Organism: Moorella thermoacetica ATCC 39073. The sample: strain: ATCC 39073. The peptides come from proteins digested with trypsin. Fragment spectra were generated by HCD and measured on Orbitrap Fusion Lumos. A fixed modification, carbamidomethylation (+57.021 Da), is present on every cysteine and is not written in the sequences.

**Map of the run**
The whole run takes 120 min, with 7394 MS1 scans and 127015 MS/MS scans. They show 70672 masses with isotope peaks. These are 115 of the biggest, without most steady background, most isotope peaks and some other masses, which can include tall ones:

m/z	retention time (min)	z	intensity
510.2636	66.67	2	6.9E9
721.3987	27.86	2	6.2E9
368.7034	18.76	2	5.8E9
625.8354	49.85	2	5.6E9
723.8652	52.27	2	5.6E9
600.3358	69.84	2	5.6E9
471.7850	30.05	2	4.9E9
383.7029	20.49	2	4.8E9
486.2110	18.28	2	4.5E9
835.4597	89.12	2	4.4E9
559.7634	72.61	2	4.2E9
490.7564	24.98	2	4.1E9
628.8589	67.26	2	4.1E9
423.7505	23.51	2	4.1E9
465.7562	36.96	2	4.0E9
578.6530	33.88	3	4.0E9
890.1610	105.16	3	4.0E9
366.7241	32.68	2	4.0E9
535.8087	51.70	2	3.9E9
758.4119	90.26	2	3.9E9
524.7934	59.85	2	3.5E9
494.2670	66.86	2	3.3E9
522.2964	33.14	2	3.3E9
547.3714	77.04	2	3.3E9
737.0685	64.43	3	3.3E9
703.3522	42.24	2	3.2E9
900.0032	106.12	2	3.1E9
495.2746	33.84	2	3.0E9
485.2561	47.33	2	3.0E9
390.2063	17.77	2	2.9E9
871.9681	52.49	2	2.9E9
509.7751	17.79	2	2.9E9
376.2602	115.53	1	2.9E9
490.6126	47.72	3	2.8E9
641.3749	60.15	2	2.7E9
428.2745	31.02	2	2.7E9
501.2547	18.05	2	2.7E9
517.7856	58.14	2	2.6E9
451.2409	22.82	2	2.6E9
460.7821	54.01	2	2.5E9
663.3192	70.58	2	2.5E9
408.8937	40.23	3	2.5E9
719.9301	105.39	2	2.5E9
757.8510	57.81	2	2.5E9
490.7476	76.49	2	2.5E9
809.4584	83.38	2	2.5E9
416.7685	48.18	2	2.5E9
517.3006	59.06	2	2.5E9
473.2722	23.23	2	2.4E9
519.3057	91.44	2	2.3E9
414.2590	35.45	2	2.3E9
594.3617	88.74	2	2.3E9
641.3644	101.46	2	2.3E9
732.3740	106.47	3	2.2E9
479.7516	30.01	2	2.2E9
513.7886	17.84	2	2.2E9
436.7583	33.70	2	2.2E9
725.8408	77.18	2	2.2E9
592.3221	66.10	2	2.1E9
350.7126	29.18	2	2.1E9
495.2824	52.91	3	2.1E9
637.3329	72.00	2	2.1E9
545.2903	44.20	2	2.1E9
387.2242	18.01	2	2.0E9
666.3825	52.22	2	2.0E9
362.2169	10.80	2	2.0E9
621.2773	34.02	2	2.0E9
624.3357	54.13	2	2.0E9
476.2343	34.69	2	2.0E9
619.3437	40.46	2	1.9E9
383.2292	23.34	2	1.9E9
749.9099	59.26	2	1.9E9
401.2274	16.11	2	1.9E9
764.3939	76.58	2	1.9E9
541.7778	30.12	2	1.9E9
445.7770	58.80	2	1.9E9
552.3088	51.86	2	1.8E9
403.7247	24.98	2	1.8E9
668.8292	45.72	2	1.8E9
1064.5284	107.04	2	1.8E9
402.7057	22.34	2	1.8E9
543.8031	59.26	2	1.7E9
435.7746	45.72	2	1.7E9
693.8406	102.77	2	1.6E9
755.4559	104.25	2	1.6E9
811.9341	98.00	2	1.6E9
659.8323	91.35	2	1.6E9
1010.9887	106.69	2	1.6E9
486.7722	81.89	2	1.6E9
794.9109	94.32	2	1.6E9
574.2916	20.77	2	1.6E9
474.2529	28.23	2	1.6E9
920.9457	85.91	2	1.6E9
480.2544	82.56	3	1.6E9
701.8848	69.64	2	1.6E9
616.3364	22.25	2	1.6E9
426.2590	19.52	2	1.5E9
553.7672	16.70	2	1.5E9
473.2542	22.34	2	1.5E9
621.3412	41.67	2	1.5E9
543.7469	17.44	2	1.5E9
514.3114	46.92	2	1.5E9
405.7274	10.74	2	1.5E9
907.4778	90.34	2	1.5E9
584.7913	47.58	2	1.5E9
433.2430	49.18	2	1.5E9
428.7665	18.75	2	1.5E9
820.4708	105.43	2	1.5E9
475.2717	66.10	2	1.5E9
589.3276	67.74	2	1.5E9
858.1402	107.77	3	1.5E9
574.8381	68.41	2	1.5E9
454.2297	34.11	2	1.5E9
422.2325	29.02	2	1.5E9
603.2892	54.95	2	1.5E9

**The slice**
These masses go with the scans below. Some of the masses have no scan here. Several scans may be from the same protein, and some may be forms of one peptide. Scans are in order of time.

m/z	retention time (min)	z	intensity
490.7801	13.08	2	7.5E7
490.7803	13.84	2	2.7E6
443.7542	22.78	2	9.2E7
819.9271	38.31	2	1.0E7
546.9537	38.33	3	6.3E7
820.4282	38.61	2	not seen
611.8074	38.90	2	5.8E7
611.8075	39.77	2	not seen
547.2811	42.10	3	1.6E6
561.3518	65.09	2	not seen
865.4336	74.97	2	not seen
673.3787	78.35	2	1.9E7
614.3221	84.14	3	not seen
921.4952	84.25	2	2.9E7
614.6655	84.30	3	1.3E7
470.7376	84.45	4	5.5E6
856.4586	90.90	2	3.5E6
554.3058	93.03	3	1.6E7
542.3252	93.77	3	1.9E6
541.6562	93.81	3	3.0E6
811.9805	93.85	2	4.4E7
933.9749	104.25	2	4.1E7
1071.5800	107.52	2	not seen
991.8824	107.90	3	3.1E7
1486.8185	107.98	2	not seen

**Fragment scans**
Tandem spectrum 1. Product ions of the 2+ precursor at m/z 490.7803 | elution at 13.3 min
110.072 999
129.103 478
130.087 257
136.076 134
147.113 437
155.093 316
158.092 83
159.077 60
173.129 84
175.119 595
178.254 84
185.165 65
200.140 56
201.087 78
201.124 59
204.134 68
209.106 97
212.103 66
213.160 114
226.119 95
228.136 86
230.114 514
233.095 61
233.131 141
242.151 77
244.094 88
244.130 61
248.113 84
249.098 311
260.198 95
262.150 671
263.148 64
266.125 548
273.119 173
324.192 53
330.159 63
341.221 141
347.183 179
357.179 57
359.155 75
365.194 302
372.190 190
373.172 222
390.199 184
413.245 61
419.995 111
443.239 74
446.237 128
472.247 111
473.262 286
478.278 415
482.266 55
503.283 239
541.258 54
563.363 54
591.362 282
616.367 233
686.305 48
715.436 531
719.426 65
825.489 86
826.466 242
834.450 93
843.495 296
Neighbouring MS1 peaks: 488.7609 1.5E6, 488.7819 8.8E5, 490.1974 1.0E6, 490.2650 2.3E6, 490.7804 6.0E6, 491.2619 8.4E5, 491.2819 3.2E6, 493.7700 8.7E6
Fragment assignments: 147.113 [y1 +K], 390.199 [y3 +QD], 503.283 [y4 +L], 616.367 [y5 +L], 715.436 [y6 +V], 843.495 [y7 +Q], 266.125 [b2 +HQ], 365.194 [b3 +V], 478.278 [b4 +L], 591.362 [b5 +L], 719.426 [b6 +Q], 834.450 [b7 +D], 129.103 [y1-H2O], 130.087 [y1-NH3], 244.130 [y2-H2O], 372.190 [y3-H2O], 373.172 [y3-NH3], 825.489 [y7-H2O], 826.466 [y7-NH3], 413.245 [y7-H2O++], 248.113 [b2-H2O], 249.098 [b2-NH3], 347.183 [b3-H2O], 563.363 [a5], 482.266 [prec-NH3++], 185.165 [int(VL-CO)], 200.140 [int(QV-CO)], 213.160 [int(VL)], 228.136 [int(QV)], 242.151 [int(LQ)], 244.094 [int(QD)], 341.221 [int(QVL)], 357.179 [int(LQD)], 110.072 [immonium H]
Proposed sequence: HQVLLQDK, 99%
Source protein: Ferredoxin (Moth_1200, Q2RJ75)

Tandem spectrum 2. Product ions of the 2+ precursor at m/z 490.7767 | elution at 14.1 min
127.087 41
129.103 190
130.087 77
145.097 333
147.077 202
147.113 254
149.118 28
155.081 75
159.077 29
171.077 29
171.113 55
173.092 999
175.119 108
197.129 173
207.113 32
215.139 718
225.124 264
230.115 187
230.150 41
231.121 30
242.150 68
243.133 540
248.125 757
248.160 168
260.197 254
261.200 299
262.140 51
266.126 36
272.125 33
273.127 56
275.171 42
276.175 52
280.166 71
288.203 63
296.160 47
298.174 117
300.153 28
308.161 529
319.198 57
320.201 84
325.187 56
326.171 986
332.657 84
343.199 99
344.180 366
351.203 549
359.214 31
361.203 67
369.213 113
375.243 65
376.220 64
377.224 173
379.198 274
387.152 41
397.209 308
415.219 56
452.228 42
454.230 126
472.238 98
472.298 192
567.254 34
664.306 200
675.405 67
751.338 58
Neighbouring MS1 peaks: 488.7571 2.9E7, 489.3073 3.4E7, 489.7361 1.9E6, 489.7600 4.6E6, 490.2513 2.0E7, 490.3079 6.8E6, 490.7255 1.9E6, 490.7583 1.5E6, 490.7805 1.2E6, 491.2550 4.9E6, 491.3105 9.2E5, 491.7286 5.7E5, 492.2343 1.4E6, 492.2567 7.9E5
Fragment assignments: 147.113 [y1 +K], 262.140 [y2 +D], 266.126 [b2 +HQ], 129.103 [y1-H2O], 130.087 [y1-NH3], 351.203 [b6-H2O++]
Proposed sequence: HQVLLQDK, 45%; ASFEASKLK, 5%; something unlisted, 50%
Different peptides fit this precursor.
Source protein: Ferredoxin (Moth_1200, Q2RJ75), if the peptide is right

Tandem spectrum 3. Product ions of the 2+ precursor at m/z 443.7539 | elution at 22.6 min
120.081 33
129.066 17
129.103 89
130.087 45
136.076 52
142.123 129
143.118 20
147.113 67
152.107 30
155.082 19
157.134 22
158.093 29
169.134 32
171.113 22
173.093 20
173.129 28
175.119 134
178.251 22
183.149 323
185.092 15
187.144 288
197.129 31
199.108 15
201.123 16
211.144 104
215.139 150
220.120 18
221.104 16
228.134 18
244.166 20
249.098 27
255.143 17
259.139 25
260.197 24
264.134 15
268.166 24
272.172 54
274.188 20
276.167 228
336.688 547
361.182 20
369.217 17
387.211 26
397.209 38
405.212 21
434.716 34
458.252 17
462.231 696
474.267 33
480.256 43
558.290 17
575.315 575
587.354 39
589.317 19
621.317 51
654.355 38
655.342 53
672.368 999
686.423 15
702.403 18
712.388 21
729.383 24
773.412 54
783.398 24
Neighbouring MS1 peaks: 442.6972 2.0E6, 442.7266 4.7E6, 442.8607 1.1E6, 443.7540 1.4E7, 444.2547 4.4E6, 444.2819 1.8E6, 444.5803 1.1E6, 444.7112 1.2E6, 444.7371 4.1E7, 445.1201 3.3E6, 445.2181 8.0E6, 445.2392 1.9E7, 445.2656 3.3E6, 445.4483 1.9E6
Fragment assignments: 175.119 [y1 +R], 276.167 [y2 +T], 405.212 [y3 +E], 462.231 [y4 +G], 575.315 [y5 +L], 672.368 [y6 +P], 336.688 [y6++], 773.412 [y7 +T], 387.211 [y7++], 215.139 [b2 +IT], 712.388 [b7], 158.093 [y1-NH3], 259.139 [y2-NH3], 558.290 [y5-NH3], 654.355 [y6-H2O], 655.342 [y6-NH3], 197.129 [b2-H2O], 187.144 [a2], 143.118 [int(LG-CO)], 171.113 [int(LG)], 183.149 [int(PL-CO)], 199.108 [int(TP)], 211.144 [int(PL)], 268.166 [int(PLG)], 369.217 [int(TPLG)], 397.209 [int(PLGE)]
Proposed sequence: ITPLGETR, 99%
Source protein: Ferredoxin (Moth_1200, Q2RJ75)

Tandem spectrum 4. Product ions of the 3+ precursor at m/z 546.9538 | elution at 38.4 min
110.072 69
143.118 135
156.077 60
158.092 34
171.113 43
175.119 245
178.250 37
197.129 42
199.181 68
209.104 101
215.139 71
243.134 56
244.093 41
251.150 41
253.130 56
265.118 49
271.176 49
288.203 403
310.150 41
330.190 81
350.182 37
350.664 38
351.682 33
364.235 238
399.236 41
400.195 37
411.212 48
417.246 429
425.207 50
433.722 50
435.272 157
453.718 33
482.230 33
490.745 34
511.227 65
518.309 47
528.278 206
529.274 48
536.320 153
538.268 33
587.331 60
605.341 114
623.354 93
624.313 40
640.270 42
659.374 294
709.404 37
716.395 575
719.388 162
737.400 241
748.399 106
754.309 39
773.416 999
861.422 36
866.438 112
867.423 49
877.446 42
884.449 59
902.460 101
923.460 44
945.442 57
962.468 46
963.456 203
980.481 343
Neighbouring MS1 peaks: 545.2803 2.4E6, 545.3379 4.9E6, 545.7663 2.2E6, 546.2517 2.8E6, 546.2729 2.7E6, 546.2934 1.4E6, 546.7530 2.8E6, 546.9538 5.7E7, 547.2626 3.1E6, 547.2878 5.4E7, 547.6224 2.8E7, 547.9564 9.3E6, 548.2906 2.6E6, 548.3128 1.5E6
Fragment assignments: 175.119 [y1 +R], 288.203 [y2 +L], 417.246 [y3 +E], 659.374 [y5 +LE], 330.190 [y5++], 716.395 [y6 +G], 773.416 [y7 +G], 902.460 [y8 +E], 364.235 [b3 +IIH], 435.272 [b4 +A], 536.320 [b5 +T], 623.354 [b6 +S], 737.400 [b7 +N], 866.438 [b8 +E], 433.722 [b8++], 923.460 [b9 +G], 980.481 [b10 +G], 490.745 [b10++], 158.092 [y1-NH3], 271.176 [y2-NH3], 399.236 [y3-H2O], 528.278 [y4-H2O], 884.449 [y8-H2O], 518.309 [b5-H2O], 605.341 [b6-H2O], 719.388 [b7-H2O], 425.207 [b8-NH3++], 453.718 [b9-NH3++], 962.468 [b10-H2O], 963.456 [b10-NH3], 482.230 [b10-NH3++], 199.181 [a2], 709.404 [a7], 143.118 [int(GL-CO)], 171.113 [int(GL)], 209.104 [int(HA)], 215.139 [int(LE-CO)], 243.134 [int(LE)], 244.093 [int(NE)], 251.150 [int(IH)], 310.150 [int(HAT)], 110.072 [immonium H]
Proposed sequence: IIHATSNEGGLEELR, 99%
Source protein: Ferredoxin (Moth_1200, Q2RJ75)

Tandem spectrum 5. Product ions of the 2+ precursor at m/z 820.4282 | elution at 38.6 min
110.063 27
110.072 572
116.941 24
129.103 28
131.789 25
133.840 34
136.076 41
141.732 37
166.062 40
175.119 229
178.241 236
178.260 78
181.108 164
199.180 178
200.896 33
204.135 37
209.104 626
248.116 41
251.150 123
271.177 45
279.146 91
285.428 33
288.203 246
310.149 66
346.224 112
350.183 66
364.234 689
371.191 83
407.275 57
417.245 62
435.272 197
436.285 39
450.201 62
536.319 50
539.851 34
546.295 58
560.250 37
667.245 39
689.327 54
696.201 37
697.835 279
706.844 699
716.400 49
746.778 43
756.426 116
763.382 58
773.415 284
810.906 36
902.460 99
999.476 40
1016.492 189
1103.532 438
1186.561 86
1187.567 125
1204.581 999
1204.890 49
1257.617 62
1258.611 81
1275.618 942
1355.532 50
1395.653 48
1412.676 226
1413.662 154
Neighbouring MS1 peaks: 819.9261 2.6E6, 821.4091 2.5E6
Fragment assignments: 175.119 [y1 +R], 288.203 [y2 +L], 417.245 [y3 +E], 716.400 [y6 +GLE], 773.415 [y7 +G], 902.460 [y8 +E], 1016.492 [y9 +N], 1103.532 [y10 +S], 1204.581 [y11 +T], 1275.618 [y12 +A], 1412.676 [y13 +H], 706.844 [y13++], 763.382 [y14++ +I], 364.234 [b3 +IIH], 435.272 [b4 +A], 536.319 [b5 +T], 271.177 [y2-NH3], 999.476 [y9-NH3], 1186.561 [y11-H2O], 1257.617 [y12-H2O], 1395.653 [y13-NH3], 697.835 [y13-H2O++], 346.224 [b3-H2O], 199.180 [a2], 407.275 [a4], 181.108 [int(HA-CO)], 209.104 [int(HA)], 251.150 [int(IH)], 310.149 [int(HAT)], 110.072 [immonium H], 1187.567 [y11-H2O isotope], 1258.611 [y12-H2O isotope]
Proposed sequence: IIHATSNEGGLEELR isolated at M+1, 99%
Source protein: Ferredoxin (Moth_1200, Q2RJ75)

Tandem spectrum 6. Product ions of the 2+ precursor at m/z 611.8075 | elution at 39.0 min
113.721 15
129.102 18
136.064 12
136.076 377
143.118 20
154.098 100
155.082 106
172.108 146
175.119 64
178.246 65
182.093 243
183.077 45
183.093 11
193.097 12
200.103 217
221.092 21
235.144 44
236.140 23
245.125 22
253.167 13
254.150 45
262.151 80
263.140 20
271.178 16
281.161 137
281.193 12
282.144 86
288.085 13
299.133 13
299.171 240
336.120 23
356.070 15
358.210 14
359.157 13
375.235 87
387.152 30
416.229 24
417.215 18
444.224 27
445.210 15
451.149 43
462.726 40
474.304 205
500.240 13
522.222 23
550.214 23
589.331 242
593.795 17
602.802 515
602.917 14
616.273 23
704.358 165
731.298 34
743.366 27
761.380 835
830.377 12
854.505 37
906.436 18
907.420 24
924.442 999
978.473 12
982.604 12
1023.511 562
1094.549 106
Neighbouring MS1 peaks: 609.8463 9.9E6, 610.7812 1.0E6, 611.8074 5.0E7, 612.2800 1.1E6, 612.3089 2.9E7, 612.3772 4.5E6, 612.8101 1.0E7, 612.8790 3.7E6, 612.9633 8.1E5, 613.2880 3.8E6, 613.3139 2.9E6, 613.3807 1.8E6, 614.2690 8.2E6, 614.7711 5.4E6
Fragment assignments: 175.119 [y1 +R], 262.151 [y2 +S], 375.235 [y3 +I], 474.304 [y4 +V], 589.331 [y5 +D], 704.358 [y6 +D], 761.380 [y7 +G], 924.442 [y8 +Y], 462.726 [y8++], 1023.511 [y9 +V], 1094.549 [y10 +A], 200.103 [b2 +QA], 299.171 [b3 +V], 245.125 [y2-NH3], 358.210 [y3-NH3], 743.366 [y7-H2O], 906.436 [y8-H2O], 907.420 [y8-NH3], 182.093 [b2-H2O], 183.077 [b2-NH3], 281.161 [b3-H2O], 282.144 [b3-NH3], 444.224 [b4-H2O], 445.210 [b4-NH3], 616.273 [b6-H2O], 731.298 [b7-H2O], 172.108 [a2], 271.178 [a3], 602.802 [prec-H2O++], 193.097 [int(YG-CO)], 221.092 [int(YG)], 235.144 [int(VY-CO)], 263.140 [int(VY)], 288.085 [int(GDD)], 336.120 [int(YGD)], 387.152 [int(GDDV)], 451.149 [int(YGDD)], 136.076 [immonium Y]
Proposed sequence: QAVYGDDVISR, 99%
Source protein: Ferredoxin (Moth_1200, Q2RJ75)

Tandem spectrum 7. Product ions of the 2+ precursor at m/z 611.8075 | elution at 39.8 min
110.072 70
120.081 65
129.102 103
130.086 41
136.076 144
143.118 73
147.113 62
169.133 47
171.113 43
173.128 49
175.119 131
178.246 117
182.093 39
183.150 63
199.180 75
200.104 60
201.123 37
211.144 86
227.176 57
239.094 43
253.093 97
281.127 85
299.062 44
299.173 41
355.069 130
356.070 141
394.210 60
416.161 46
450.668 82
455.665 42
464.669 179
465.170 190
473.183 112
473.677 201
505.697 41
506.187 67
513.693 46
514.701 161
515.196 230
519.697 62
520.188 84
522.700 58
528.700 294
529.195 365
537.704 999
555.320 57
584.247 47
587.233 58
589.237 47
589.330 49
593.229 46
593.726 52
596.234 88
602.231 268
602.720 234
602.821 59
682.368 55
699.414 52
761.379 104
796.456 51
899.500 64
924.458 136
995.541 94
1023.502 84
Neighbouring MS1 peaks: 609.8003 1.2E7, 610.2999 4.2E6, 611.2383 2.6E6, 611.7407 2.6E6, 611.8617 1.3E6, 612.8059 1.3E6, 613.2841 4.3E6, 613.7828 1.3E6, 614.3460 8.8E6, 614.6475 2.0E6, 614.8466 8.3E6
The same precursor as scan 6. Recurring here: that scan's b2, b3, y1, y5, y7 and y9.
Fragment assignments: 175.119 [y1 +R], 589.330 [y5], 761.379 [y7 +GD], 1023.502 [y9 +VY], 200.104 [b2 +QA], 299.173 [b3 +V], 182.093 [b2-H2O], 136.076 [immonium Y]
Proposed sequence: QAVYGDDVISR, 90%
Source protein: Ferredoxin (Moth_1200, Q2RJ75)

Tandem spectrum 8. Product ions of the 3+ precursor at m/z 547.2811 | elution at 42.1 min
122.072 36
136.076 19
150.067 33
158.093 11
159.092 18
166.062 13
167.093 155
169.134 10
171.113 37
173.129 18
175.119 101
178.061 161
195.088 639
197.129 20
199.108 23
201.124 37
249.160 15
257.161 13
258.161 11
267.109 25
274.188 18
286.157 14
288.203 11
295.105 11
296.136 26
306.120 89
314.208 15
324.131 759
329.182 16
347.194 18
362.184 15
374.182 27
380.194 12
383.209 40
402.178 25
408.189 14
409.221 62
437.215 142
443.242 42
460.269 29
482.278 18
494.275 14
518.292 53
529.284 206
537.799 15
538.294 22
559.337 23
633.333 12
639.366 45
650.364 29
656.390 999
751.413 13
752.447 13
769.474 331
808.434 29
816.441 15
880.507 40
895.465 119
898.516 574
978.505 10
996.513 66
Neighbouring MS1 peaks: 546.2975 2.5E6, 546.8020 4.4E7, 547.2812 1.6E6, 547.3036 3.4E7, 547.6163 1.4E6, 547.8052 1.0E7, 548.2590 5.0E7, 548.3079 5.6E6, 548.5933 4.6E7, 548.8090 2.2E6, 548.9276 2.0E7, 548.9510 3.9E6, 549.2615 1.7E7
Fragment assignments: -
Proposed sequence: none found

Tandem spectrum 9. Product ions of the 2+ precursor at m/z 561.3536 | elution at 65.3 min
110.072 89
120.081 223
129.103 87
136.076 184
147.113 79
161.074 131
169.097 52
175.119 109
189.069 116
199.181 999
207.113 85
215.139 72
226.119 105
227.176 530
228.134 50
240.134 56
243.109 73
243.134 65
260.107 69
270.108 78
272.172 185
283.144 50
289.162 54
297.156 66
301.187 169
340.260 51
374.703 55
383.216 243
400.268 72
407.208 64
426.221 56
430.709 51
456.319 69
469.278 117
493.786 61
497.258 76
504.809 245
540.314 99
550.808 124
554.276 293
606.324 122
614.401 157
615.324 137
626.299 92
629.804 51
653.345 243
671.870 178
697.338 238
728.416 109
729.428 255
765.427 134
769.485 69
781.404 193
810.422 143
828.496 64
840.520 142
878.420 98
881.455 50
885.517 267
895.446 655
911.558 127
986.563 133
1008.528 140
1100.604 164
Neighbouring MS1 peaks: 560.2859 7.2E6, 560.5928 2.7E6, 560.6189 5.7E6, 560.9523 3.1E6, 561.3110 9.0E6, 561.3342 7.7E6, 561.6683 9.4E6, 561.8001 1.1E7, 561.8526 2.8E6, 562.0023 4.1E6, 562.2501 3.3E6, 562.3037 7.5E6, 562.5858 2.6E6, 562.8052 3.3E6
Fragment assignments: 147.113 [y1 +K], 456.319 [y4 +PVL], 769.485 [y7 +AEL], 840.520 [y8 +A], 911.558 [y9 +A], 504.809 [y10++ +P], 129.103 [y1-H2O]
Proposed sequence: IPAAAELPVLK, 90%
Source protein: Ferredoxin (Moth_1200, Q2RJ75)

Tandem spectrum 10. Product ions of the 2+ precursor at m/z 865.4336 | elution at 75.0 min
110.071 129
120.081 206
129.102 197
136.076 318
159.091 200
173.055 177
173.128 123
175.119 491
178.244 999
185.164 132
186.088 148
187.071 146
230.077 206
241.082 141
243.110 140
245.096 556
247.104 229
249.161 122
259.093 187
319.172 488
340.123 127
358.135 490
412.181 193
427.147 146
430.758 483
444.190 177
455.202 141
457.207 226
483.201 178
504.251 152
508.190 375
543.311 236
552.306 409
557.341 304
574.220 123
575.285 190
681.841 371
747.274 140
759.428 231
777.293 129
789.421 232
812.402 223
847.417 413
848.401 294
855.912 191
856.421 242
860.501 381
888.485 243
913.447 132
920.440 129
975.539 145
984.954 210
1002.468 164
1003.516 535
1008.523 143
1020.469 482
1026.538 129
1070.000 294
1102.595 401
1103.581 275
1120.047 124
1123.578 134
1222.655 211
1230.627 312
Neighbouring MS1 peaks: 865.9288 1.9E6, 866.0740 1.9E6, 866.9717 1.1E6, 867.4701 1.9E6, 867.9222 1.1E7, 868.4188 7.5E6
Fragment assignments: 175.119 [y1 +R], 504.251 [y5], 575.285 [y6 +A], 789.421 [y8 +TL], 888.485 [y9 +V], 1003.516 [y10 +D], 1102.595 [y11 +V], 1230.627 [y12 +Q], 483.201 [b4-NH3], 856.421 [prec-H2O++], 159.091 [immonium W]
Proposed sequence: QANWQVDVTLAAGSNR, 99%
Source protein: Ferredoxin (Moth_1200, Q2RJ75)
Further peaks fit a co-eluting peptide: DGGQVVAEESFNSGDQDFRPALTR [z=3] - 173.055 [b2], 230.077 [b3], 358.135 [b4], 457.207 [b5], 557.341 [y5], 975.539 [y8]

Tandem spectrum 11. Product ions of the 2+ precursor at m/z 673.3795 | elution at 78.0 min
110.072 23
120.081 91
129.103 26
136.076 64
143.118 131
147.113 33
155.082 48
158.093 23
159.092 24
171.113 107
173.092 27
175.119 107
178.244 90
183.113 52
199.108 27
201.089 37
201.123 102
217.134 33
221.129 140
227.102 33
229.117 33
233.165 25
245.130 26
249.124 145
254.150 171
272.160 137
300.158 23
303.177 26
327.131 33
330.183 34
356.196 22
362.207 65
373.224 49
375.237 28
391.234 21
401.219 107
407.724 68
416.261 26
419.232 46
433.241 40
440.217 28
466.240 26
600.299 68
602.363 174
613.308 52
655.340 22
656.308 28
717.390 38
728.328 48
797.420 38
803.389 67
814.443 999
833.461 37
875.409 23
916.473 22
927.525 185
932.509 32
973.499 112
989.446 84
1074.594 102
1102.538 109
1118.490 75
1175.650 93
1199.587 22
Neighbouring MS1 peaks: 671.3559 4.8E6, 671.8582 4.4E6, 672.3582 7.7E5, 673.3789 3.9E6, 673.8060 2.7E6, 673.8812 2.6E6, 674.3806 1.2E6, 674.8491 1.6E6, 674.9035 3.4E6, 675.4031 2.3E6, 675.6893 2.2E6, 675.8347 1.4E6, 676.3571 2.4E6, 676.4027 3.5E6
Fragment assignments: 175.119 [y1 +R], 375.237 [y3 +TV], 602.363 [y5 +NI], 717.390 [y6 +D], 814.443 [y7 +P], 407.724 [y7++], 927.525 [y8 +L], 1074.594 [y9 +F], 1175.650 [y10 +T], 171.113 [b2 +AV], 272.160 [b3 +T], 419.232 [b4 +F], 158.093 [y1-NH3], 797.420 [y7-NH3], 254.150 [b3-H2O], 401.219 [b4-H2O], 143.118 [a2], 391.234 [a4], 183.113 [int(VT-H2O)], 201.123 [int(VT)], 221.129 [int(TF-CO)], 249.124 [int(TF)], 327.131 [int(PDN)], 362.207 [int(TFL)], 440.217 [int(LPDN)], 120.081 [immonium F]
Proposed sequence: AVTFLPDNITVR, 99%
Source protein: Ferredoxin (Moth_1200, Q2RJ75)

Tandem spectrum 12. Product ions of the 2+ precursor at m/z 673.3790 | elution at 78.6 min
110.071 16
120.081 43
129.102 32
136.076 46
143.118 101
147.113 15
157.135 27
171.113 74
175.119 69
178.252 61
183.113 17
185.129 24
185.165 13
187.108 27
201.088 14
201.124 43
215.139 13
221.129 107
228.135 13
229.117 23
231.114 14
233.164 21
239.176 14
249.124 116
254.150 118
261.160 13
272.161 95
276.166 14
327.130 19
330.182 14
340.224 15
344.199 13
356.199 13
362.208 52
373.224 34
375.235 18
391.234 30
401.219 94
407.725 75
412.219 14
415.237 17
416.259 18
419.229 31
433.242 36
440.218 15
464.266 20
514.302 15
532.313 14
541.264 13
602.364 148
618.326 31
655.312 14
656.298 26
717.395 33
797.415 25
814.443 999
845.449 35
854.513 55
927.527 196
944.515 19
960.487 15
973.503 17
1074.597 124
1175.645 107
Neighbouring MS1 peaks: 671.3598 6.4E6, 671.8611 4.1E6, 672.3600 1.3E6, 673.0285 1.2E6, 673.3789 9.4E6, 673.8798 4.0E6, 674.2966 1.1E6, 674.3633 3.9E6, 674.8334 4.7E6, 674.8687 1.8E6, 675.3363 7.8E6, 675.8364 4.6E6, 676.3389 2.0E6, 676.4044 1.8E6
The same precursor as scan 11. Recurring here: that scan's y3, y5, y6, y7, y7++, y8, y9 and y10.
Fragment assignments: 175.119 [y1 +R], 375.235 [y3 +TV], 602.364 [y5 +NI], 717.395 [y6 +D], 814.443 [y7 +P], 407.725 [y7++], 927.527 [y8 +L], 464.266 [y8++], 1074.597 [y9 +F], 1175.645 [y10 +T], 171.113 [b2 +AV], 272.161 [b3 +T], 419.229 [b4 +F], 532.313 [b5 +L], 797.415 [y7-NH3], 254.150 [b3-H2O], 401.219 [b4-H2O], 514.302 [b5-H2O], 143.118 [a2], 391.234 [a4], 183.113 [int(VT-H2O)], 201.124 [int(VT)], 215.139 [int(IT)], 221.129 [int(TF-CO)], 228.135 [int(NI)], 231.114 [int(TF-H2O)], 233.164 [int(FL-CO)], 249.124 [int(TF)], 261.160 [int(FL)], 327.130 [int(PDN)], 344.199 [int(TFL-H2O)], 362.208 [int(TFL)], 541.264 [int(PDNIT)], 120.081 [immonium F]
Proposed sequence: AVTFLPDNITVR, 99%
Source protein: Ferredoxin (Moth_1200, Q2RJ75)

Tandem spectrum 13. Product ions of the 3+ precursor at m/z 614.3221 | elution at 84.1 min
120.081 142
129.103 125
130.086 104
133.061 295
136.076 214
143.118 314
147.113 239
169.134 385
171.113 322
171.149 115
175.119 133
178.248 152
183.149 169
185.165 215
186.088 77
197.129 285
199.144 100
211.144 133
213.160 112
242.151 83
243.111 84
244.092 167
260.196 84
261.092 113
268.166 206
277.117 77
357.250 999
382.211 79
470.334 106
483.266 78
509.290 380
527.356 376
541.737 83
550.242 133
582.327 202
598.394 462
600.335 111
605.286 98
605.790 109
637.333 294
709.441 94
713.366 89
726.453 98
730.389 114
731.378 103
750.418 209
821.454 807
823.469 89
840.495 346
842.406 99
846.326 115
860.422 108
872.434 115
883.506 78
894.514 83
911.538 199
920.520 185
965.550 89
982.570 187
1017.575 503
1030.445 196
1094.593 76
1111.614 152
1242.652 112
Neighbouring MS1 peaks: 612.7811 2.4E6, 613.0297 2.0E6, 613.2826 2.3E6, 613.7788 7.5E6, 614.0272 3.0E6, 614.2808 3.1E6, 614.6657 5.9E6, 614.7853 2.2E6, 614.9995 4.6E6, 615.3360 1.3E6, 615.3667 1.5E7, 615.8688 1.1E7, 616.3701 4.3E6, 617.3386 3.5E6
Fragment assignments: -
Proposed sequence: no peptide assigned

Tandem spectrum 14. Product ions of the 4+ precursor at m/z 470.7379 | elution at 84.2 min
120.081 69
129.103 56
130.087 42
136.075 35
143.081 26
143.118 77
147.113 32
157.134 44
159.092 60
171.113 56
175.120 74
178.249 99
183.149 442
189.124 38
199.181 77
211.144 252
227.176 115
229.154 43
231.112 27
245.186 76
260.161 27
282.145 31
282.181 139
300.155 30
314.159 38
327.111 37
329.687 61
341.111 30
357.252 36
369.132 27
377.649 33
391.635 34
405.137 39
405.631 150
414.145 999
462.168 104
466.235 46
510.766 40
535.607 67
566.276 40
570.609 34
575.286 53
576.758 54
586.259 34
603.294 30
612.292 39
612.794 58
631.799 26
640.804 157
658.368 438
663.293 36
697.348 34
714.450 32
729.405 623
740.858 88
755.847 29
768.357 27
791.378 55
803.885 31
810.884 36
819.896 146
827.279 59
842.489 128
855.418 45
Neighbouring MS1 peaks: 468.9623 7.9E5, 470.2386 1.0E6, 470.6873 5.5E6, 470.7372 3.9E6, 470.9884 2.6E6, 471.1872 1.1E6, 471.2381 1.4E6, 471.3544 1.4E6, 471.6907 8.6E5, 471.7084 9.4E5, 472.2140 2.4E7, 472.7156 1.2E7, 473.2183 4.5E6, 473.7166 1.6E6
Fragment assignments: 147.113 [y1 +K], 357.252 [y3 +PL], 575.286 [y11++], 640.804 [y12++ +M], 697.348 [y13++ +I], 740.858 [y14++ +S], 791.378 [y15++ +T], 819.896 [y16++ +G], 855.418 [y17++ +A], 171.113 [b2 +VA], 129.103 [y1-H2O], 130.087 [y1-NH3], 566.276 [y11-H2O++], 631.799 [y12-H2O++], 810.884 [y16-H2O++], 143.118 [a2], 466.235 [prec-H2O++++]
Proposed sequence: VAAGTSIMEAANQAGLPLK + a calcium ion in place of two protons (+37.947 Da) (site open), 90%
Source protein: Ferredoxin (Moth_1200, Q2RJ75)

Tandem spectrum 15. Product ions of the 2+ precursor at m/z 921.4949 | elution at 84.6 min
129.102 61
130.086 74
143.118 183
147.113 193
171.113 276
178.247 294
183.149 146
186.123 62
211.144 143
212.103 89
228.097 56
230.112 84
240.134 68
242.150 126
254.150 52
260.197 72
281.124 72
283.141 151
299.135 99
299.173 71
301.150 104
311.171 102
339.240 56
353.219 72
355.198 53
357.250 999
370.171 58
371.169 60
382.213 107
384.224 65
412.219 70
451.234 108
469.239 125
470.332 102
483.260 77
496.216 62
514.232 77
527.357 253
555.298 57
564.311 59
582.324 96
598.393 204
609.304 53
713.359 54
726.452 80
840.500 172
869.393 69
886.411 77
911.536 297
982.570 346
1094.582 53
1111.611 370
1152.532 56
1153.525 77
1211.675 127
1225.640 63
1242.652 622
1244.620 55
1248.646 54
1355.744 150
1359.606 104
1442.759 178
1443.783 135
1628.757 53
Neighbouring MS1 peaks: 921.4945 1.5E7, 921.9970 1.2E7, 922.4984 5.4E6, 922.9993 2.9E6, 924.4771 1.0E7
Relative to scan 14, the neutral mass is about 37.95 Da lighter. Shared peaks include that scan's b2, y1 and y3.
Fragment assignments: 147.113 [y1 +K], 260.197 [y2 +L], 357.250 [y3 +P], 470.332 [y4 +L], 527.357 [y5 +G], 598.393 [y6 +A], 726.452 [y7 +Q], 840.500 [y8 +N], 911.536 [y9 +A], 982.570 [y10 +A], 1111.611 [y11 +E], 1242.652 [y12 +M], 1355.744 [y13 +I], 1442.759 [y14 +S], 171.113 [b2 +VA], 242.150 [b3 +A], 299.173 [b4 +G], 129.102 [y1-H2O], 130.086 [y1-NH3], 339.240 [y3-H2O], 1094.582 [y11-NH3], 382.213 [b5-H2O], 469.239 [b6-H2O], 582.324 [b7-H2O], 713.359 [b8-H2O], 143.118 [a2], 183.149 [int(LP-CO)], 211.144 [int(LP)], 212.103 [int(AGT-H2O)], 230.112 [int(AGT)], 301.150 [int(AAGT)], 371.169 [int(NQAG)]
Proposed sequence: VAAGTSIMEAANQAGLPLK, 99%
Source protein: Ferredoxin (Moth_1200, Q2RJ75)

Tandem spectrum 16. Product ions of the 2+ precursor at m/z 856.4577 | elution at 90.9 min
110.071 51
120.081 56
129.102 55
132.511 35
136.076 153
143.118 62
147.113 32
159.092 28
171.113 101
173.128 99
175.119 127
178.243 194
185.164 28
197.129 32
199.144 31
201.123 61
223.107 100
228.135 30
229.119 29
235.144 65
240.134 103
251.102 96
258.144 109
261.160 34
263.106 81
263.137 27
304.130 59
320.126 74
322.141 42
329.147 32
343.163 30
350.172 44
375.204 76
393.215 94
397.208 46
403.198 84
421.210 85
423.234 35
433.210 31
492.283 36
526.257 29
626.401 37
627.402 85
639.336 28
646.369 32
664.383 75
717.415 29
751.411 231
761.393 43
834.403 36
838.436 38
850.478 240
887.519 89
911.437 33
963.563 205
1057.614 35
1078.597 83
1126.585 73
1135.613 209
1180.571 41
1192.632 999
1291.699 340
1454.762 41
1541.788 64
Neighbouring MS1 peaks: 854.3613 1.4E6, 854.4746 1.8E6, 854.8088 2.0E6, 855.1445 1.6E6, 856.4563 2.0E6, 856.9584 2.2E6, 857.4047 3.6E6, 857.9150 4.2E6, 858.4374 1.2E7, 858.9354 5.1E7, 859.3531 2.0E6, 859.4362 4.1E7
Fragment assignments: 175.119 [y1 +R], 423.234 [y3 +FT], 664.383 [y6 +GAL], 751.411 [y7 +S], 850.478 [y8 +V], 963.563 [y9 +I], 1078.597 [y10 +D], 1135.613 [y11 +G], 1192.632 [y12 +G], 1291.699 [y13 +V], 1454.762 [y14 +Y], 1541.788 [y15 +S], 171.113 [b2 +VA], 258.144 [b3 +S], 421.210 [b4 +Y], 646.369 [y6-H2O], 240.134 [b3-H2O], 403.198 [b4-H2O], 143.118 [a2], 393.215 [a4], 201.123 [int(DI-CO)], 223.107 [int(SY-CO)], 229.119 [int(DI)], 235.144 [int(YV-CO)], 251.102 [int(SY)], 261.160 [int(LF)], 263.137 [int(YV)], 304.130 [int(ASY-H2O)], 322.141 [int(ASY)], 329.147 [int(VGGD)], 343.163 [int(GGDI)], 350.172 [int(SYV)], 120.081 [immonium F], 136.076 [immonium Y]
Proposed sequence: VASYVGGDIVSGALFTR, 99%
Source protein: Ferredoxin (Moth_1200, Q2RJ75)

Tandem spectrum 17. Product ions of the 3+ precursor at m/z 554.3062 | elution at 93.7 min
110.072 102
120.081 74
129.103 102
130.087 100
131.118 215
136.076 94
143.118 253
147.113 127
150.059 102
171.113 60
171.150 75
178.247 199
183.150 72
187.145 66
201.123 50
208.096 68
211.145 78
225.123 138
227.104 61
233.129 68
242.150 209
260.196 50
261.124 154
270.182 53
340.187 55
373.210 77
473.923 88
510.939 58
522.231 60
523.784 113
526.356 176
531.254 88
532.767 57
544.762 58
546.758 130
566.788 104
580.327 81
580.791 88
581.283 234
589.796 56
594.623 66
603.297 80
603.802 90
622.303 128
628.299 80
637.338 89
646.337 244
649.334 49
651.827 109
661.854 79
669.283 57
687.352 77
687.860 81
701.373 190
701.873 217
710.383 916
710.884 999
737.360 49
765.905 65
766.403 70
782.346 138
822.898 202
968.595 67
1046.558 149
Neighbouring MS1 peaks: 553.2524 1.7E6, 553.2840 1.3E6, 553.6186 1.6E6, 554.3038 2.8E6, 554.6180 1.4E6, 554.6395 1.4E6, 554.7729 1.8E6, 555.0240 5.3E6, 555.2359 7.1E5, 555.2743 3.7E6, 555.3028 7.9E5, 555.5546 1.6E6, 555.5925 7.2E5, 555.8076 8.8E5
Fragment assignments: 147.113 [y1 +K], 260.196 [y2 +L], 1046.558 [y10], 523.784 [y10++], 580.327 [y11++ +I], 661.854 [y12++ +Y], 710.383 [y13++ +P], 473.923 [y13+++], 242.150 [b2 +LQ], 129.103 [y1-H2O], 130.087 [y1-NH3], 701.373 [y13-H2O++], 701.873 [y13-NH3++], 765.905 [y14-NH3++], 225.123 [b2-NH3], 136.076 [immonium Y], 710.884 [y13++ isotope], 766.403 [y14-NH3++ isotope]
Proposed sequence: LQPYIPAAAELPVLK + a calcium ion in place of two protons (+37.947 Da) (site open), 40%; something unlisted, 60%
Source protein: Ferredoxin (Moth_1200, Q2RJ75), if the peptide is right

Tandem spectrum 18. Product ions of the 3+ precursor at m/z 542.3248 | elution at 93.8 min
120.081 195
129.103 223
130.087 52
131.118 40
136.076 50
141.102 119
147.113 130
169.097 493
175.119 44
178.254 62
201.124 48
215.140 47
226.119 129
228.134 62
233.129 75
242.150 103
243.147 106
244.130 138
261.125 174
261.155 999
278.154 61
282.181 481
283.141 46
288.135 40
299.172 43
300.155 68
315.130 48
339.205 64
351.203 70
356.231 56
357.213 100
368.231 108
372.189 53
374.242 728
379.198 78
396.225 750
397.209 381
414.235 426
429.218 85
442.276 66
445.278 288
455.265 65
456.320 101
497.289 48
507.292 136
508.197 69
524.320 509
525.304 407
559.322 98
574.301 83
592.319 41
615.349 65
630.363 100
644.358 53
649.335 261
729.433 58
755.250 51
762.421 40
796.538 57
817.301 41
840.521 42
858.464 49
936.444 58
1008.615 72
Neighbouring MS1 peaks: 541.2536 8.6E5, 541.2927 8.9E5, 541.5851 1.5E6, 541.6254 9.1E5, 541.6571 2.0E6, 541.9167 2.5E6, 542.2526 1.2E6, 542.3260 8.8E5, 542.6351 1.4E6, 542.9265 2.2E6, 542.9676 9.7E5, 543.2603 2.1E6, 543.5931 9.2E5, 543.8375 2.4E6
Fragment assignments: 147.113 [y1 +K], 456.320 [y4 +PVL], 840.521 [y8], 1008.615 [y10 +PA], 242.150 [b2 +LQ], 339.205 [b3 +P], 615.349 [b5 +YI], 129.103 [y1-H2O], 130.087 [y1-NH3], 136.076 [immonium Y]
Proposed sequence: LQPYIPAAAELPVLK isolated at M+2, 65%; something unlisted, 35%
Source protein: Ferredoxin (Moth_1200, Q2RJ75), if the peptide is right

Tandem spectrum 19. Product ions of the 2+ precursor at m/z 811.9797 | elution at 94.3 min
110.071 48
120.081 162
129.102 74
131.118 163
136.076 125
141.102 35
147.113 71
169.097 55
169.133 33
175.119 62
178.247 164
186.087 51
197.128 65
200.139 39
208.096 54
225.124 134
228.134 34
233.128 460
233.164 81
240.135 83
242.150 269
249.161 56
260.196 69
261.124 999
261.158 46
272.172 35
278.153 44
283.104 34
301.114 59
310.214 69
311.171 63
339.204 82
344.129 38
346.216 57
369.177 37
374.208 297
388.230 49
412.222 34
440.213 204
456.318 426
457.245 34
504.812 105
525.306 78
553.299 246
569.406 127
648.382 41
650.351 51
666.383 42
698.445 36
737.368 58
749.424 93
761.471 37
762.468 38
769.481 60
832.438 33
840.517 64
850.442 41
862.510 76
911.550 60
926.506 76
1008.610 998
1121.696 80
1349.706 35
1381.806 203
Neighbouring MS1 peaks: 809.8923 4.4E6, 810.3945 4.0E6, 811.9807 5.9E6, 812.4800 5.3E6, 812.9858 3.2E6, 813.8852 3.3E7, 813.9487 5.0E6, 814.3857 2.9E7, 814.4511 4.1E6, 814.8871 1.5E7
Relative to scan 9, this peptide measures about 501.25 Da heavier. Shared peaks include that scan's y1, y4, y7, y8, y9 and y10++.
Fragment assignments: 147.113 [y1 +K], 260.196 [y2 +L], 456.318 [y4 +PV], 569.406 [y5 +L], 698.445 [y6 +E], 769.481 [y7 +A], 840.517 [y8 +A], 911.550 [y9 +A], 1008.610 [y10 +P], 504.812 [y10++], 1121.696 [y11 +I], 1381.806 [y13 +PY], 242.150 [b2 +LQ], 339.204 [b3 +P], 129.102 [y1-H2O], 225.124 [b2-NH3], 240.135 [int(PAA)], 310.214 [int(LPV)], 311.171 [int(PAAA)], 374.208 [int(PYI)], 440.213 [int(PAAAE)], 553.299 [int(PAAAEL)], 136.076 [immonium Y]
Proposed sequence: LQPYIPAAAELPVLK, 99%
Source protein: Ferredoxin (Moth_1200, Q2RJ75)

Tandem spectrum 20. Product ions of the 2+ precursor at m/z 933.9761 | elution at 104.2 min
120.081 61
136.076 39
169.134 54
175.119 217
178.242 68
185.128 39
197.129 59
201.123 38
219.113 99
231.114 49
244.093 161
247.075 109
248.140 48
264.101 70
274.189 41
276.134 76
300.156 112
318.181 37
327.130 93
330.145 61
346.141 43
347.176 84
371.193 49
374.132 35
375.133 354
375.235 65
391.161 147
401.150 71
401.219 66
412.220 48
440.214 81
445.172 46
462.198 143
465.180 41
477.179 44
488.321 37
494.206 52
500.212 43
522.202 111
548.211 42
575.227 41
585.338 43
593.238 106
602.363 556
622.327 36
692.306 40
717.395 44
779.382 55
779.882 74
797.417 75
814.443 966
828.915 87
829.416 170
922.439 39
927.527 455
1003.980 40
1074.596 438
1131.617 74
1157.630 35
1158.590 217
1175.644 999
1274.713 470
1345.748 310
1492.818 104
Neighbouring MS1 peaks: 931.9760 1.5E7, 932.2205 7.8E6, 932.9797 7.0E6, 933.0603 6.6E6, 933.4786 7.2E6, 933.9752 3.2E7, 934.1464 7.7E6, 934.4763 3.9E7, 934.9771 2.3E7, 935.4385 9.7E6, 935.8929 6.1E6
Compared with scan 11, this peptide measures about 521.19 Da heavier. Shared peaks include scan 11's y1, y3, y5, y6, y7, y8, y9 and y10. Shifted by that mass: scan 11's b2 to 692.306 (b6 here).
Fragment assignments: 175.119 [y1 +R], 274.189 [y2 +V], 375.235 [y3 +T], 488.321 [y4 +I], 602.363 [y5 +N], 717.395 [y6 +D], 814.443 [y7 +P], 927.527 [y8 +L], 1074.596 [y9 +F], 1175.644 [y10 +T], 1274.713 [y11 +V], 1345.748 [y12 +A], 1492.818 [y13 +F], 247.075 [b2 +MD], 375.133 [b3 +Q], 522.202 [b4 +F], 593.238 [b5 +A], 692.306 [b6 +V], 585.338 [y5-NH3], 797.417 [y7-NH3], 1157.630 [y10-H2O], 575.227 [b5-H2O], 494.206 [a4], 201.123 [int(VT)], 219.113 [int(FA)], 244.093 [int(DQ)], 248.140 [int(QF-CO)], 276.134 [int(QF)], 318.181 [int(FAV)], 327.130 [int(PDN)], 391.161 [int(DQF)], 440.214 [int(LPDN)], 462.198 [int(DQFA)], 120.081 [immonium F]
Proposed sequence: MDQFAVTFLPDNITVR, 99%
Source protein: Ferredoxin (Moth_1200, Q2RJ75)

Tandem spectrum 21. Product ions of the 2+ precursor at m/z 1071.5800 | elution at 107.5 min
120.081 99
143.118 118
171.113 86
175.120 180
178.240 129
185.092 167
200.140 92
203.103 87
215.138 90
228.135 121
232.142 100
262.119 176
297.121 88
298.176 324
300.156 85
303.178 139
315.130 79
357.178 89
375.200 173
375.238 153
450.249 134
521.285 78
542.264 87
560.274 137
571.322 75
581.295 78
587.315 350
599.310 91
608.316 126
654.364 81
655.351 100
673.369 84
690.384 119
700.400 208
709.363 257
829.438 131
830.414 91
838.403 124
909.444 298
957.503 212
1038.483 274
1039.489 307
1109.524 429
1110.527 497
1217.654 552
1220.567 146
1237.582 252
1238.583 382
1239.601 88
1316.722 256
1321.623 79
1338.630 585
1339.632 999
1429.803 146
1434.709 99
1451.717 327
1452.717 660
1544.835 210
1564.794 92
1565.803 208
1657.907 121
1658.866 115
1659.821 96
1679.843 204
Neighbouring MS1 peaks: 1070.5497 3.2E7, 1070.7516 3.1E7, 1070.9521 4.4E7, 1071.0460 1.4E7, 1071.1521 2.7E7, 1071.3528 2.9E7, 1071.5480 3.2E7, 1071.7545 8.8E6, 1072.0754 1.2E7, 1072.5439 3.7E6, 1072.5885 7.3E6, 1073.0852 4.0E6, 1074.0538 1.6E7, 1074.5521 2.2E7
Fragment assignments: 175.120 [y1 +R], 375.238 [y3 +SL], 587.315 [y5 +PD], 700.400 [y6 +L], 829.438 [y7 +E], 957.503 [y8 +Q], 1217.654 [y10 +FL], 1316.722 [y11 +V], 1429.803 [y12 +L], 1544.835 [y13 +D], 1657.907 [y14 +L], 171.113 [b2 +GL], 300.156 [b3 +E], 357.178 [b4 +G], 581.295 [b6-NH3], 143.118 [a2], 297.121 [int(EGQ-H2O)], 315.130 [int(EGQ)], 120.081 [immonium F]
Proposed sequence: GLEGQLDLVFLQELPDSLR, 99%
Source protein: Ferredoxin (Moth_1200, Q2RJ75)
Further peaks fit a co-eluting peptide: TTLFNLLTQAEAETSAFAGR [z=2] - 203.103 [b2], 232.142 [y2], 303.178 [y3], 450.249 [y4], 521.285 [y5], 608.316 [y6], 690.384 [b6], 709.363 [y7], 838.403 [y8], 909.444 [y9], 1038.483 [y10], 1109.524 [y11], 1237.582 [y12], 1338.630 [y13], 1451.717 [y14], 1564.794 [y15]

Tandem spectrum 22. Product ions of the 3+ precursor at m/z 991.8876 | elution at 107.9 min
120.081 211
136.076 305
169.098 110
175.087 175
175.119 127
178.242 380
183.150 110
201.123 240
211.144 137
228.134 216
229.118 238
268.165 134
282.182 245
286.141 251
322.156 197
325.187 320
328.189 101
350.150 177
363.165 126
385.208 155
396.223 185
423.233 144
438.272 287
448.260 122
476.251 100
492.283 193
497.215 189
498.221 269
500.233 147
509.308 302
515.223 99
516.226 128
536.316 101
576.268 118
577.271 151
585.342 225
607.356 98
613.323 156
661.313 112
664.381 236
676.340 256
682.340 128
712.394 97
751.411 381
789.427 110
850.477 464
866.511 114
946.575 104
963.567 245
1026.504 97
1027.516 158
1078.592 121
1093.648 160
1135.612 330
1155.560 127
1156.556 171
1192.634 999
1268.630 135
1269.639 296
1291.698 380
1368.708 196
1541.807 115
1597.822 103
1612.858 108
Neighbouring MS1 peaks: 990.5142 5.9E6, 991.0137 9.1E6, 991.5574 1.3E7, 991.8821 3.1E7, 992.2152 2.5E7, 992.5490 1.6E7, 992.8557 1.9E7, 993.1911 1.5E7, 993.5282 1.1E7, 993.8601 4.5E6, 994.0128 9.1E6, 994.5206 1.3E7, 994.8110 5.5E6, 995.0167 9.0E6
Fragment assignments: 175.119 [y1 +R], 423.233 [y3 +FT], 536.316 [y4 +L], 607.356 [y5 +A], 664.381 [y6 +G], 751.411 [y7 +S], 850.477 [y8 +V], 963.567 [y9 +I], 1078.592 [y10 +D], 1135.612 [y11 +G], 1192.634 [y12 +G], 1291.698 [y13 +V], 1541.807 [y15 +SY], 228.134 [b2 +IN], 325.187 [b3 +P], 438.272 [b4 +L], 509.308 [b5 +A], 946.575 [b9], 1093.648 [b10 +F], 492.283 [b5-NH3], 169.098 [int(AP)], 183.150 [int(PL-CO)], 201.123 [int(DI-CO)], 211.144 [int(PL)], 229.118 [int(DI)], 268.165 [int(APV)], 282.182 [int(PLA)], 286.141 [int(GDI)], 328.189 [int(DIV)], 385.208 [int(GDIV)], 396.223 [int(NPLA)], 585.342 [int(PVQIF)], 120.081 [immonium F], 136.076 [immonium Y]
Proposed sequence: INPLAPVQIFPAVASYVGGDIVSGALFTR isolated at M+1, 99%
Source protein: Ferredoxin (Moth_1200, Q2RJ75)

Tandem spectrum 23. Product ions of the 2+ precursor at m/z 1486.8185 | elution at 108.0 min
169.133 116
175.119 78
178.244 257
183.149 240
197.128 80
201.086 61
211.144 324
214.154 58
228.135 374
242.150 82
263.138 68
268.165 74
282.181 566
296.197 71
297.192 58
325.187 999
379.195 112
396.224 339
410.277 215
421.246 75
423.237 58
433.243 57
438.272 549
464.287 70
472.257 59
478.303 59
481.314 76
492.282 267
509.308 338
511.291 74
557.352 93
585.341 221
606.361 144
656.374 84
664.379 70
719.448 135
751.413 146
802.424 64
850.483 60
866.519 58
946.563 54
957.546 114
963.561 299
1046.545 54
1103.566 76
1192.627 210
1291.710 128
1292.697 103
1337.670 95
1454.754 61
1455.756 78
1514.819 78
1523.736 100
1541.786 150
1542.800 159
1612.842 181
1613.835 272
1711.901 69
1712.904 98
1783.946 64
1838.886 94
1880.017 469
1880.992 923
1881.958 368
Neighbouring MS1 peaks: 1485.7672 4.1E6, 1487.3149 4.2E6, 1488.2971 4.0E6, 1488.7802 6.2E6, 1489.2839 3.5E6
Relative to scan 16, the neutral mass is about 1260.72 Da heavier. The peaks in common include that scan's y6, y7, y8, y9, y12, y13, y14 and y15.
Fragment assignments: 175.119 [y1 +R], 423.237 [y3 +FT], 664.379 [y6 +GAL], 751.413 [y7 +S], 850.483 [y8 +V], 963.561 [y9 +I], 1192.627 [y12 +GGD], 1291.710 [y13 +V], 1454.754 [y14 +Y], 1541.786 [y15 +S], 1612.842 [y16 +A], 1711.901 [y17 +V], 1880.017 [y19 +PA], 228.135 [b2 +IN], 325.187 [b3 +P], 438.272 [b4 +L], 509.308 [b5 +A], 606.361 [b6 +P], 946.563 [b9 +VQI], 421.246 [b4-NH3], 492.282 [b5-NH3], 297.192 [a3], 410.277 [a4], 481.314 [a5], 169.133 [int(PV-CO)], 183.149 [int(PL-CO)], 197.128 [int(PV)], 211.144 [int(PL)], 214.154 [int(QI-CO)], 242.150 [int(QI)], 263.138 [int(YV)], 268.165 [int(APV)], 282.181 [int(PLA)], 396.224 [int(NPLA)], 433.243 [int(ALFT)], 478.303 [int(PLAPV)], 585.341 [int(PVQIF)], 1455.756 [y14 isotope], 1542.800 [y15 isotope], 1613.835 [y16 isotope], 1712.904 [y17 isotope]
Proposed sequence: INPLAPVQIFPAVASYVGGDIVSGALFTR, 99%
Source protein: Ferredoxin (Moth_1200, Q2RJ75)

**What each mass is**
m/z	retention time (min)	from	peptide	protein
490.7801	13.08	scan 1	HQVLLQDK	Ferredoxin (Q2RJ75)
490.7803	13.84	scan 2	HQVLLQDK (only a guess)	Ferredoxin (Q2RJ75), if the peptide is right
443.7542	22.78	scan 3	ITPLGETR	Ferredoxin (Q2RJ75)
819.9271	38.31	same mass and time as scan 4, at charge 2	IIHATSNEGGLEELR	Ferredoxin (Q2RJ75)
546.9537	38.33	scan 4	IIHATSNEGGLEELR	Ferredoxin (Q2RJ75)
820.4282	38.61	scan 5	IIHATSNEGGLEELR isolated at M+1	Ferredoxin (Q2RJ75)
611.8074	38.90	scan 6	QAVYGDDVISR	Ferredoxin (Q2RJ75)
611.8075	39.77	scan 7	QAVYGDDVISR	Ferredoxin (Q2RJ75)
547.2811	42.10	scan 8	unassigned	-
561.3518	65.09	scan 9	IPAAAELPVLK	Ferredoxin (Q2RJ75)
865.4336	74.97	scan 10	QANWQVDVTLAAGSNR	Ferredoxin (Q2RJ75)
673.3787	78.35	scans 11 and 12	AVTFLPDNITVR	Ferredoxin (Q2RJ75)
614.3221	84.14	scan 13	unassigned	-
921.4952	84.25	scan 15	VAAGTSIMEAANQAGLPLK	Ferredoxin (Q2RJ75)
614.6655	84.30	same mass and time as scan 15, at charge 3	VAAGTSIMEAANQAGLPLK	Ferredoxin (Q2RJ75)
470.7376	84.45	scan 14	VAAGTSIMEAANQAGLPLK with a calcium ion in place of two protons (+37.947 Da); the site is not settled	Ferredoxin (Q2RJ75)
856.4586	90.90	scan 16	VASYVGGDIVSGALFTR	Ferredoxin (Q2RJ75)
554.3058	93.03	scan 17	LQPYIPAAAELPVLK with a calcium ion in place of two protons (+37.947 Da) (unlocalised) (only a guess)	Ferredoxin (Q2RJ75), if the peptide is right
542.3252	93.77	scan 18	LQPYIPAAAELPVLK isolated at M+2 (uncertain)	Ferredoxin (Q2RJ75), if the peptide is right
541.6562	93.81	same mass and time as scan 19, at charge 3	LQPYIPAAAELPVLK	Ferredoxin (Q2RJ75)
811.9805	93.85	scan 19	LQPYIPAAAELPVLK	Ferredoxin (Q2RJ75)
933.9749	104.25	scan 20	MDQFAVTFLPDNITVR	Ferredoxin (Q2RJ75)
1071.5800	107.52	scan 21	GLEGQLDLVFLQELPDSLR	Ferredoxin (Q2RJ75)
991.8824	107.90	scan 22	INPLAPVQIFPAVASYVGGDIVSGALFTR isolated at M+1	Ferredoxin (Q2RJ75)
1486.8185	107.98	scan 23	INPLAPVQIFPAVASYVGGDIVSGALFTR	Ferredoxin (Q2RJ75)

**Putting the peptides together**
- Scans 1, 3, 4, 5, 6, 7, 9, 10, 11, 12, 14, 15, 16, 19, 20, 21, 22 and 23: 13 peptides of Ferredoxin (Moth_1200, Q2RJ75). These scans cover residues 1-35, 97-104, 155-189, 193-200, 235-260, 310-324 and 332-360 of its 635 residues. Scans 2, 17 and 18 may belong here too.